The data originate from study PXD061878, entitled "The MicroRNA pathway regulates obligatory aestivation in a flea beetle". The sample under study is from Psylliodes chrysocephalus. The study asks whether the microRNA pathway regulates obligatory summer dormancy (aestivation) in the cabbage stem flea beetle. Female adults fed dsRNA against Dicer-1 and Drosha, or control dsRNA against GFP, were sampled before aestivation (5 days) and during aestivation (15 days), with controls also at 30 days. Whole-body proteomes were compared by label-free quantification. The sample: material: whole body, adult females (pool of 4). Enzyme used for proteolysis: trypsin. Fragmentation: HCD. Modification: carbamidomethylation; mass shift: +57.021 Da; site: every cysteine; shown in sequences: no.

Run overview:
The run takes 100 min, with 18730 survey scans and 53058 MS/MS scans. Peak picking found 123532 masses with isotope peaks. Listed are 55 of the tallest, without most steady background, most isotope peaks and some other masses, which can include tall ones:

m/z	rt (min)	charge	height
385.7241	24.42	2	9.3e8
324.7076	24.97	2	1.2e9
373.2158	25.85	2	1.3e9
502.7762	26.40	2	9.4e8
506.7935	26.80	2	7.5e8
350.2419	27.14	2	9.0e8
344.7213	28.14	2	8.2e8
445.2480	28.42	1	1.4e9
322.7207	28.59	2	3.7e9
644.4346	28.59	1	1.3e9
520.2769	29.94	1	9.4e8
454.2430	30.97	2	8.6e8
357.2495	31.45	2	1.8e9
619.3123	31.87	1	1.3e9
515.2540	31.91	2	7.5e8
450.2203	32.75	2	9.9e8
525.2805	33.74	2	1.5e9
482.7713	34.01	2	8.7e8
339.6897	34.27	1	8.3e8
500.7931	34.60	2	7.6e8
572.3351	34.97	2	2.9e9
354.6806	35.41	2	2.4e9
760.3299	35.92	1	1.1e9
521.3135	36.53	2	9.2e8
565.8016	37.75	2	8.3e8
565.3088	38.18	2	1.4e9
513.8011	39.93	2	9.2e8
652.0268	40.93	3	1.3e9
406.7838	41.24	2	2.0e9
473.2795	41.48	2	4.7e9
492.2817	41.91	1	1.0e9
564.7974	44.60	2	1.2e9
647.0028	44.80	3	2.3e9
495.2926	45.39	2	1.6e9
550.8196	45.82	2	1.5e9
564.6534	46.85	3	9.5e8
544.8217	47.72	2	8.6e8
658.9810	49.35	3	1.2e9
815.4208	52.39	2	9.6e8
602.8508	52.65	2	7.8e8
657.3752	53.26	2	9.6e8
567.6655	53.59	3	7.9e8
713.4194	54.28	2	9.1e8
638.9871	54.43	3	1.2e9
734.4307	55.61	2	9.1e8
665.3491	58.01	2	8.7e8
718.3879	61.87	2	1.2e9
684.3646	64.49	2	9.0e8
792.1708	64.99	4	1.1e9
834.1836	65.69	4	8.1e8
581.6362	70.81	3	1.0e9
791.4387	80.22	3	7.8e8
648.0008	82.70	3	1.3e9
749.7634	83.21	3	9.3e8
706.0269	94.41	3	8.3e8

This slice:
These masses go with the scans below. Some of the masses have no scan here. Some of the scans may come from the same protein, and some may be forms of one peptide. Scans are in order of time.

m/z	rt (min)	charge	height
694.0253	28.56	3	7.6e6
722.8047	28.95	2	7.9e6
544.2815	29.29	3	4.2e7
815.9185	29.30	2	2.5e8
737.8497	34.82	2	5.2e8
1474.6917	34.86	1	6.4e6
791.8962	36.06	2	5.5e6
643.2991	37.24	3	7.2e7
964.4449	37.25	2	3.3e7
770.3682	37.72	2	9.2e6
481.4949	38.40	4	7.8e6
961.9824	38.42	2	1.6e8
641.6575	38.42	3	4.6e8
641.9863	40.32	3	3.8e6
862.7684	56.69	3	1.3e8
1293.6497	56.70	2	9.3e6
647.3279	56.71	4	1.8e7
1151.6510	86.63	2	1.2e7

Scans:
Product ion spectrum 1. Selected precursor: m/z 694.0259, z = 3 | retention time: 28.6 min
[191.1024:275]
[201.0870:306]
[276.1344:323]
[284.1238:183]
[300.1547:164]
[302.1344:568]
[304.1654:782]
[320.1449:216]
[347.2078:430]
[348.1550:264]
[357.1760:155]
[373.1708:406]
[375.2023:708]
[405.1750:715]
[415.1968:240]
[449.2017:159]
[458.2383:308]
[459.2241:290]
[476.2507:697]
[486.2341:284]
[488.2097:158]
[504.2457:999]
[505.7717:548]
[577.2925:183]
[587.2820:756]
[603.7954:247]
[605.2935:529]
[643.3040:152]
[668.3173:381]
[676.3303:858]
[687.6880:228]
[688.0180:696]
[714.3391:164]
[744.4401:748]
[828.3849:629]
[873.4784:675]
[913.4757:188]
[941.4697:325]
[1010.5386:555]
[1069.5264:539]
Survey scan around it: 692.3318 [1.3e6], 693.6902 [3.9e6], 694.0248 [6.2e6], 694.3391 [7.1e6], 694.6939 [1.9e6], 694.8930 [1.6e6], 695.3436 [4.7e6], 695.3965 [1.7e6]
Fragment annotation: {"744.4401": "y7", "873.4784": "y8", "1010.5386": "y9", "505.7717": "y9²⁺", "643.3040": "b5", "714.3391": "b6", "828.3849": "b7", "941.4697": "b8", "1069.5264": "b9", "603.7954": "b10²⁺", "668.3173": "b11²⁺", "913.4757": "a8", "687.6880": "p-H2O³⁺", "688.0180": "p-NH3³⁺"}
Hits:
  RDLEEANIQHEGTLANLR as its M+1 isotope [fairly confident]

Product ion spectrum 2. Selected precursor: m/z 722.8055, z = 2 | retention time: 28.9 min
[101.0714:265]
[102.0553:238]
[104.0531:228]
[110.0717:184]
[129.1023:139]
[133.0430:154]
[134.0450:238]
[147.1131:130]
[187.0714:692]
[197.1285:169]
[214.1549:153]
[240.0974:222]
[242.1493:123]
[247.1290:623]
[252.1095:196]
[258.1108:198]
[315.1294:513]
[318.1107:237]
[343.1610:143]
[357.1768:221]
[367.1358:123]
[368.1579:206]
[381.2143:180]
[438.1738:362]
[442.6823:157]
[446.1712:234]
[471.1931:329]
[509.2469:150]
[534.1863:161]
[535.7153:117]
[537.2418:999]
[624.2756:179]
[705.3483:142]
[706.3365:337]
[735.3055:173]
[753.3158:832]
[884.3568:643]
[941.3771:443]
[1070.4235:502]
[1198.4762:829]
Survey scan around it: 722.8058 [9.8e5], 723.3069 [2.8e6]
Fragment annotation: {"134.0450": "y1", "247.1290": "y2", "252.1095": "b2", "367.1358": "b3", "438.1738": "b4", "537.2418": "b5", "624.2756": "b6", "753.3158": "b7", "884.3568": "b8", "442.6823": "b8²⁺", "941.3771": "b9", "471.1931": "b9²⁺", "1070.4235": "b10", "535.7153": "b10²⁺", "1198.4762": "b11", "357.1768": "y3-H2O", "735.3055": "b7-H2O", "368.1579": "b7-H2O²⁺", "509.2469": "a5", "187.0714": "DA internal", "214.1549": "QI-CO internal", "240.0974": "EQ-H2O internal", "242.1493": "QI internal", "258.1108": "EQ internal", "315.1294": "GEQ internal", "318.1107": "EMG internal", "446.1712": "MGEQ internal", "101.0714": "immonium Q", "102.0553": "immonium E", "104.0531": "immonium M", "110.0717": "immonium H"}
Hits:
  HNDAVSEMGEQID [confident]

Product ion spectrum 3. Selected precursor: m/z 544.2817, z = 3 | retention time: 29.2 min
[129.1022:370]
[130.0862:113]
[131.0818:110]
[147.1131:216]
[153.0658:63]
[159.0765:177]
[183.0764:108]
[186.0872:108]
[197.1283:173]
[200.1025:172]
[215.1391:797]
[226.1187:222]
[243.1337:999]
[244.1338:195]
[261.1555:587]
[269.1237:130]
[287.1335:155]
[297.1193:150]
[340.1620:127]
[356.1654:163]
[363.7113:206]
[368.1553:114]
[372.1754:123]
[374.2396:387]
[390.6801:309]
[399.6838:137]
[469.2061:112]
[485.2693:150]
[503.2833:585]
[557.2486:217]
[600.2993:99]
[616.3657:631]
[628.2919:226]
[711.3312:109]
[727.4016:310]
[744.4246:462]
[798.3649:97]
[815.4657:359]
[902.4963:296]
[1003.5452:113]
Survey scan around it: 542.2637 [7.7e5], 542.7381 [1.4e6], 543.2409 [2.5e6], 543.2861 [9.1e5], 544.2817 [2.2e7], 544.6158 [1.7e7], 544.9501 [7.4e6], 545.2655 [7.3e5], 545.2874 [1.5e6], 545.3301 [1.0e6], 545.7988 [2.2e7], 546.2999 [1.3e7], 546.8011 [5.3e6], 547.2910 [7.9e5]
Fragment annotation: {"147.1131": "y1", "261.1555": "y2", "131.0818": "y2²⁺", "374.2396": "y3", "503.2833": "y4", "616.3657": "y5", "744.4246": "y6", "815.4657": "y7", "902.4963": "y8", "1003.5452": "y9", "243.1337": "b2", "372.1754": "b3", "557.2486": "b6", "628.2919": "b7", "129.1022": "y1-H2O", "130.0862": "y1-NH3", "244.1338": "y2-NH3", "485.2693": "y4-H2O", "727.4016": "y6-NH3", "363.7113": "y6-H2O²⁺", "711.3312": "b8-H2O", "798.3649": "b9-H2O", "215.1391": "a2", "600.2993": "a7", "159.0765": "SA internal", "186.0872": "AGG internal", "200.1025": "AQ internal", "269.1237": "SAQ-H2O internal", "287.1335": "SAQ internal"}
Hits:
  LEEAGGATSAQIELNK [confident]

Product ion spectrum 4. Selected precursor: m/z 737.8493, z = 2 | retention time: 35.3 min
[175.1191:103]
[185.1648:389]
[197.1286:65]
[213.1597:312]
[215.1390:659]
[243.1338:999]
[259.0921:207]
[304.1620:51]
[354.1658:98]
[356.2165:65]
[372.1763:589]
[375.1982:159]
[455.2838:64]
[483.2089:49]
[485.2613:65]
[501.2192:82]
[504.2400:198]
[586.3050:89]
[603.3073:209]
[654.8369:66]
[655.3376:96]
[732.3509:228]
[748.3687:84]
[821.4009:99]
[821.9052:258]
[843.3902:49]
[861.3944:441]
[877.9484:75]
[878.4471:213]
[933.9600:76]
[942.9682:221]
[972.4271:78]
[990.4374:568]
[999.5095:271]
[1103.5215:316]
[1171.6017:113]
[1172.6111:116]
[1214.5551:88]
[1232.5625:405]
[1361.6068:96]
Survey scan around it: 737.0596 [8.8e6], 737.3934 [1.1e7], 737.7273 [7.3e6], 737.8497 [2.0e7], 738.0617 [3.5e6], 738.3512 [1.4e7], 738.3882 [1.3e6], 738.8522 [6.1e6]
Fragment annotation: {"175.1191": "y1", "304.1620": "y2", "375.1982": "y3", "504.2400": "y4", "603.3073": "y5", "732.3509": "y6", "861.3944": "y7", "990.4374": "y8", "1103.5215": "y9", "1232.5625": "y10", "1361.6068": "y11", "243.1338": "b2", "372.1763": "b3", "485.2613": "b4", "843.3902": "y7-H2O", "972.4271": "y8-H2O", "1214.5551": "y10-H2O", "354.1658": "b3-H2O", "215.1390": "a2", "259.0921": "EE internal", "501.2192": "EELE internal"}
Hits:
  IEELEEEVEAER [confident]

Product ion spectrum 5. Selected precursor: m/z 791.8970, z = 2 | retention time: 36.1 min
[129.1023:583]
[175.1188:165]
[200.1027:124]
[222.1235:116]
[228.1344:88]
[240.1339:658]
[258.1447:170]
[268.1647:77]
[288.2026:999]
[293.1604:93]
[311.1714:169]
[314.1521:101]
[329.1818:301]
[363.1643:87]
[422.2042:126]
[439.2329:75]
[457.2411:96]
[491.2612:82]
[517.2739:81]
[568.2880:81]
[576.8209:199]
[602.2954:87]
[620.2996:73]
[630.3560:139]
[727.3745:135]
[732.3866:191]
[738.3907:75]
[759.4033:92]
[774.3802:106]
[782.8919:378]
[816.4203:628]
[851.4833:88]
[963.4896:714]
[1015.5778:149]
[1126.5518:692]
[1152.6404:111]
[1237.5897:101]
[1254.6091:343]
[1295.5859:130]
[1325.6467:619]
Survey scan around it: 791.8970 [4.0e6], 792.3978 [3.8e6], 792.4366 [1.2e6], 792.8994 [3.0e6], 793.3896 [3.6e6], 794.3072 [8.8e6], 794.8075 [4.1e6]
Fragment annotation: {"175.1188": "y1", "288.2026": "y2", "517.2739": "y4", "630.3560": "y5", "759.4033": "y6", "816.4203": "y7", "963.4896": "y8", "1126.5518": "y9", "1254.6091": "y10", "1325.6467": "y11", "727.3745": "y12²⁺", "258.1447": "b2", "329.1818": "b3", "457.2411": "b4", "620.2996": "b5", "1295.5859": "b11", "1237.5897": "y10-NH3", "240.1339": "b2-H2O", "311.1714": "b3-H2O", "439.2329": "b4-H2O", "602.2954": "b5-H2O", "782.8919": "p-H2O²⁺", "200.1027": "AQ internal", "228.1344": "LN internal", "363.1643": "AQY internal", "491.2612": "KAQY internal"}
Hits:
  EKAQYFGELNDLR [confident]

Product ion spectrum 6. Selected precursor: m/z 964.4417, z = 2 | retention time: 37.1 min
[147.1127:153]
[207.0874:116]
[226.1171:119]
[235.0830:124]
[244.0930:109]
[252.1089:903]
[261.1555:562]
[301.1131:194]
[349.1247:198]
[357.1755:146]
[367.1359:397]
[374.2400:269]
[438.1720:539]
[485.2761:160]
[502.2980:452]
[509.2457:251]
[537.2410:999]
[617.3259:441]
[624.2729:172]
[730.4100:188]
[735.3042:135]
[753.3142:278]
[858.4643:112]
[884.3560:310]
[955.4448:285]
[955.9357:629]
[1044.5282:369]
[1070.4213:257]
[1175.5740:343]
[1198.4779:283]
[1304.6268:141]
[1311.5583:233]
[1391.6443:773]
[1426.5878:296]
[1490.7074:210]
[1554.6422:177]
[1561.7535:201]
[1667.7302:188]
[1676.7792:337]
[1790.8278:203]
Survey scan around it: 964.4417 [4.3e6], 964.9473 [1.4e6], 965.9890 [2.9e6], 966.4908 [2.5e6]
Against scan 2, this peptide measures about 483.27 Da heavier. Shared peaks include scan 2's b3, b4, b5, b6, b7, b8, b10 and b11. Shifted by that mass: that scan's y1 to 617.3259 (y5 here), y2 to 730.4100 (y6 here).
Fragment annotation: {"147.1127": "y1", "261.1555": "y2", "374.2400": "y3", "502.2980": "y4", "617.3259": "y5", "730.4100": "y6", "858.4643": "y7", "1044.5282": "y9", "1175.5740": "y10", "1391.6443": "y12", "1490.7074": "y13", "1561.7535": "y14", "1676.7792": "y15", "1790.8278": "y16", "252.1089": "b2", "367.1359": "b3", "438.1720": "b4", "537.2410": "b5", "624.2729": "b6", "753.3142": "b7", "884.3560": "b8", "1070.4213": "b10", "1198.4779": "b11", "1311.5583": "b12", "1426.5878": "b13", "1554.6422": "b14", "1667.7302": "b15", "485.2761": "y4-NH3", "235.0830": "b2-NH3", "349.1247": "b3-H2O", "735.3042": "b7-H2O", "509.2457": "a5", "955.4448": "p-H2O²⁺", "955.9357": "p-NH3²⁺", "244.0930": "DQ internal", "301.1131": "NDA internal", "357.1755": "QID internal"}
Hits:
  HNDAVSEMGEQIDQLNK [confident]

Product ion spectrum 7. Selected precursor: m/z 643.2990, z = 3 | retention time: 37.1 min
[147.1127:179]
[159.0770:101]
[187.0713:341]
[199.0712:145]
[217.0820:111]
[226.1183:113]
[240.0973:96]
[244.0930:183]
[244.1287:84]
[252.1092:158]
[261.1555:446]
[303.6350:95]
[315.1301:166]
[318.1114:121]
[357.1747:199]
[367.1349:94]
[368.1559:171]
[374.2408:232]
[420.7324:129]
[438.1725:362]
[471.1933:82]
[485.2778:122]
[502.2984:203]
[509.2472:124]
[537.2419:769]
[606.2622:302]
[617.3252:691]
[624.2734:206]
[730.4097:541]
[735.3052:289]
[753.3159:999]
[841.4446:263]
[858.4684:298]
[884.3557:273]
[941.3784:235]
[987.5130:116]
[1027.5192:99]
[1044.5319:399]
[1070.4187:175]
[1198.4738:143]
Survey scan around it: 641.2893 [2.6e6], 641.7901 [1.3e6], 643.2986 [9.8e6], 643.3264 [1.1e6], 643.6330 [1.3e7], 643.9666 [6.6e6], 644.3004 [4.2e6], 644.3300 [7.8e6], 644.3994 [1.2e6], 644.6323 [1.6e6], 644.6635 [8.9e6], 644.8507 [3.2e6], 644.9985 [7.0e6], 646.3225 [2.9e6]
Same neutral mass as scan 6, at another charge and at about the same time. Recurring here: that scan's y1, y2, y3, y4, y5, y6, y7 and y9.
Fragment annotation: {"147.1127": "y1", "261.1555": "y2", "374.2408": "y3", "502.2984": "y4", "617.3252": "y5", "730.4097": "y6", "858.4684": "y7", "987.5130": "y8", "1044.5319": "y9", "252.1092": "b2", "367.1349": "b3", "438.1725": "b4", "537.2419": "b5", "624.2734": "b6", "753.3159": "b7", "884.3557": "b8", "941.3784": "b9", "471.1933": "b9²⁺", "1070.4187": "b10", "1198.4738": "b11", "244.1287": "y2-NH3", "841.4446": "y7-NH3", "420.7324": "y7-H2O²⁺", "606.2622": "b6-H2O", "303.6350": "b6-H2O²⁺", "735.3052": "b7-H2O", "368.1559": "b7-H2O²⁺", "509.2472": "a5", "159.0770": "DA-CO internal", "187.0713": "DA internal", "199.0712": "SE-H2O internal", "217.0820": "SE internal", "244.0930": "DQ internal", "315.1301": "GEQ internal", "318.1114": "EMG internal", "357.1747": "QID internal"}
Hits:
  HNDAVSEMGEQIDQLNK [confident]

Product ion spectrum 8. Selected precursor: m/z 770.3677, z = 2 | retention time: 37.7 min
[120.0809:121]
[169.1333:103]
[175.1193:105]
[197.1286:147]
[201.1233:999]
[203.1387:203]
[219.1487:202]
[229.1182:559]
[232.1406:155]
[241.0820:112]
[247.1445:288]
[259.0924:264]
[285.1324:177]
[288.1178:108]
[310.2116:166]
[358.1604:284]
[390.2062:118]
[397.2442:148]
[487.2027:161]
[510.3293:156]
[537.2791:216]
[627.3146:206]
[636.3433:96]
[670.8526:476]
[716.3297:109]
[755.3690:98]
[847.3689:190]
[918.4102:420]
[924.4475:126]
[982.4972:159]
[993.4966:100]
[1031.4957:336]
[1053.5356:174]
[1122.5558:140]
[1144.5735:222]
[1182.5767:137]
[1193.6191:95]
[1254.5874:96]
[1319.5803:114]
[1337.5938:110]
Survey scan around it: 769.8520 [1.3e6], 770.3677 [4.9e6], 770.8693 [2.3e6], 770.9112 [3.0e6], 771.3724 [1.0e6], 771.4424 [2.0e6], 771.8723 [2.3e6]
Fragment annotation: {"203.1387": "y2", "627.3146": "y6", "755.3690": "y7", "982.4972": "y9", "1053.5356": "y10", "1182.5767": "y11", "229.1182": "b2", "358.1604": "b3", "487.2027": "b4", "1337.5938": "b12", "1319.5803": "b12-H2O", "201.1233": "a2", "288.1178": "EGT internal"}
Hits:
  DLEEANIQHEGTLA [confident]

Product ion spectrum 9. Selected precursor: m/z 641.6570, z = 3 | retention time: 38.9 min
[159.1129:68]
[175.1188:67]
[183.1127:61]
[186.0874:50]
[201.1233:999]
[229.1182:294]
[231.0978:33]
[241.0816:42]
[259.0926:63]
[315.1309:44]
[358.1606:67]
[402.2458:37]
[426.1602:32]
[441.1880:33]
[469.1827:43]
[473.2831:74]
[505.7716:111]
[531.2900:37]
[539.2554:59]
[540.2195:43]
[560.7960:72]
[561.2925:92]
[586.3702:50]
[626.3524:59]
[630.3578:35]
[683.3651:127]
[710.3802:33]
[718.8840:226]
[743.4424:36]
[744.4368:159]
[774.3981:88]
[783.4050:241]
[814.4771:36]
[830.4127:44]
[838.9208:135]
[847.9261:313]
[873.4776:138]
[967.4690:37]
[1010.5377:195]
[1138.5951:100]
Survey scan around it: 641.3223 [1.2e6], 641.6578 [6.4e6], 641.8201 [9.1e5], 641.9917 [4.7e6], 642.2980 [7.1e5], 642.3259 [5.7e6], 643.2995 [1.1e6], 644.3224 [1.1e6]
Relative to scan 8, this peptide measures about 383.23 Da heavier. The peaks in common include that scan's b2 and b3. Shifted by that mass: that scan's y2 to 586.3702 (y5 here), y6 to 1010.5377 (y9 here), y7 to 1138.5951 (y10 here).
Fragment annotation: {"175.1188": "y1", "402.2458": "y3", "473.2831": "y4", "586.3702": "y5", "744.4368": "y7", "873.4776": "y8", "1010.5377": "y9", "505.7716": "y9²⁺", "1138.5951": "y10", "683.3651": "y12²⁺", "718.8840": "y13²⁺", "783.4050": "y14²⁺", "847.9261": "y15²⁺", "229.1182": "b2", "358.1606": "b3", "560.7960": "y10-H2O²⁺", "561.2925": "y10-NH3²⁺", "774.3981": "y14-H2O²⁺", "838.9208": "y15-H2O²⁺", "201.1233": "a2", "186.0874": "AN internal", "231.0978": "EE-CO internal", "241.0816": "EE-H2O internal", "259.0926": "EE internal", "315.1309": "EAN internal"}
Hits:
  DLEEANIQHEGTLANLR [confident]

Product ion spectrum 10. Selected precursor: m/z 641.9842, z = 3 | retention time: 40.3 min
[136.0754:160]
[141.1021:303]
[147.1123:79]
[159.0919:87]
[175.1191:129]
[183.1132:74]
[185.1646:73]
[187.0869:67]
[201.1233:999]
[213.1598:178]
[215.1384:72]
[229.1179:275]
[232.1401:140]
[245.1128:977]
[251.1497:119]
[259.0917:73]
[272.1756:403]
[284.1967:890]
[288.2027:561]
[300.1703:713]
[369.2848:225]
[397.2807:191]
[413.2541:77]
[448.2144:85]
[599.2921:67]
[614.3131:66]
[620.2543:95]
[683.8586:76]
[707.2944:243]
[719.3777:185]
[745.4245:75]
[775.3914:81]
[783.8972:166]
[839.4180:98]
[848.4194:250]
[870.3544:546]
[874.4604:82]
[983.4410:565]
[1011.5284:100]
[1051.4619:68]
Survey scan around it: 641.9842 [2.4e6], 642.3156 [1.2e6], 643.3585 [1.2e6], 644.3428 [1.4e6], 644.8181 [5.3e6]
Relative to scan 9, the neutral mass is about 0.98 Da heavier. The peaks in common include scan 9's b2 and y1. Moved by the same mass, divided by the ion's charge: that scan's y7 to 745.4245, y8 to 874.4604, y9 to 1011.5284, y12²⁺ to 683.8586, y13²⁺ to 719.3777.
Fragment annotation: {"175.1191": "y1", "288.2027": "y2", "745.4245": "y7", "874.4604": "y8", "1011.5284": "y9", "683.8586": "y12²⁺", "719.3777": "y13²⁺", "783.8972": "y14²⁺", "848.4194": "y15²⁺", "229.1179": "b2", "775.3914": "y14-NH3²⁺", "839.4180": "y15-H2O²⁺", "201.1233": "a2"}
Hits:
  DLEEANIQHEGTLAN(+0.98)LR [confident]

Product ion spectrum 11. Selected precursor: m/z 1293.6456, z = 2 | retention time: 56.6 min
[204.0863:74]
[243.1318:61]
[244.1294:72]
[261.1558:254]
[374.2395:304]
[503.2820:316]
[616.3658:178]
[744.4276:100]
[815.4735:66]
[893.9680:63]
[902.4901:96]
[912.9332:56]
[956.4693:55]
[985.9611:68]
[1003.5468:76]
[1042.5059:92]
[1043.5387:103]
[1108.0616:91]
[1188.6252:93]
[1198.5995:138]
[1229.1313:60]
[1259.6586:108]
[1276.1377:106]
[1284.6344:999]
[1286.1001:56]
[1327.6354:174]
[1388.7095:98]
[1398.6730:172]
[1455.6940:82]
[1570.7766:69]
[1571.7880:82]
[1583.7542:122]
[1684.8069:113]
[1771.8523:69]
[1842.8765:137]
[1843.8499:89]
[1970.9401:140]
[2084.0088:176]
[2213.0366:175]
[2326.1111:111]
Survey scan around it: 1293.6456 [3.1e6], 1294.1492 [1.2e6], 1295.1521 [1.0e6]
Relative to scan 3, the neutral mass is about 955.45 Da heavier. Shared peaks include scan 3's y2, y3, y4, y5, y6, y7, y8 and y9. Moved by the same mass: that scan's b2 to 1198.5995 (b10 here), b3 to 1327.6354 (b11 here), b7 to 1583.7542 (b15 here).
Fragment annotation: {"261.1558": "y2", "374.2395": "y3", "503.2820": "y4", "616.3658": "y5", "744.4276": "y6", "815.4735": "y7", "902.4901": "y8", "1003.5468": "y9", "1188.6252": "y12", "1259.6586": "y13", "1388.7095": "y14", "893.9680": "y17²⁺", "1043.5387": "y20²⁺", "1108.0616": "y21²⁺", "1229.1313": "y23²⁺", "243.1318": "b2", "956.4693": "b8", "1198.5995": "b10", "1327.6354": "b11", "1398.6730": "b12", "1455.6940": "b13", "1583.7542": "b15", "1684.8069": "b16", "1771.8523": "b17", "1842.8765": "b18", "1970.9401": "b19", "985.9611": "b19²⁺", "2084.0088": "b20", "1042.5059": "b20²⁺", "2213.0366": "b21", "2326.1111": "b22", "244.1294": "y2-NH3", "912.9332": "b18-H2O²⁺", "1284.6344": "p-H2O²⁺"}
Hits:
  ELEELGERLEEAGGATSAQIELNK [confident]

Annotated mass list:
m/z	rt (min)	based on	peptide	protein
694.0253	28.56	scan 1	RDLEEANIQHEGTLANLR as its M+1 isotope	Myosin heavy chain, muscle (A0A9P0CBR1)
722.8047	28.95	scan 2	HNDAVSEMGEQID	Myosin heavy chain, muscle (A0A9P0CBR1)
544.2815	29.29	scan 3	LEEAGGATSAQIELNK	Myosin heavy chain, muscle (A0A9P0CBR1)
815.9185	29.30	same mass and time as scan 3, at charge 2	LEEAGGATSAQIELNK	Myosin heavy chain, muscle (A0A9P0CBR1)
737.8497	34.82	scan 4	IEELEEEVEAER	Myosin heavy chain, muscle (A0A9P0CBR1)
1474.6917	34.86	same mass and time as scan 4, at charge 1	IEELEEEVEAER	Myosin heavy chain, muscle (A0A9P0CBR1)
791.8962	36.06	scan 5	EKAQYFGELNDLR	Myosin heavy chain, muscle (A0A9P0CBR1)
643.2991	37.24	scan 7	HNDAVSEMGEQIDQLNK	Myosin heavy chain, muscle (A0A9P0CBR1)
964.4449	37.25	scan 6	HNDAVSEMGEQIDQLNK	Myosin heavy chain, muscle (A0A9P0CBR1)
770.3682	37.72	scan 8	DLEEANIQHEGTLA	Myosin heavy chain, muscle (A0A9P0CBR1)
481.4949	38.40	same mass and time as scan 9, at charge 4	DLEEANIQHEGTLANLR	Myosin heavy chain, muscle (A0A9P0CBR1)
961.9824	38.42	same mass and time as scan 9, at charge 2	DLEEANIQHEGTLANLR	Myosin heavy chain, muscle (A0A9P0CBR1)
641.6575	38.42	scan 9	DLEEANIQHEGTLANLR	Myosin heavy chain, muscle (A0A9P0CBR1)
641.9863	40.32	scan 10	DLEEANIQHEGTLAN(+0.98)LR	Myosin heavy chain, muscle (A0A9P0CBR1)
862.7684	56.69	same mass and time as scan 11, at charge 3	ELEELGERLEEAGGATSAQIELNK	Myosin heavy chain, muscle (A0A9P0CBR1)
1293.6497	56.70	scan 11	ELEELGERLEEAGGATSAQIELNK	Myosin heavy chain, muscle (A0A9P0CBR1)
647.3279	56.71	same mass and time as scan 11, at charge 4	ELEELGERLEEAGGATSAQIELNK	Myosin heavy chain, muscle (A0A9P0CBR1)
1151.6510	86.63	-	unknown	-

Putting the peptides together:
- Scans 1, 2, 3, 4, 5, 6, 7, 8, 9, 10 and 11: 9 peptides of Myosin heavy chain, muscle (PSYICH_LOCUS1747, A0A9P0CBR1). These scans cover residues 1112-1123, 1139-1162, 1173-1190, 1193-1209 and 1217-1229 of its 1962 residues.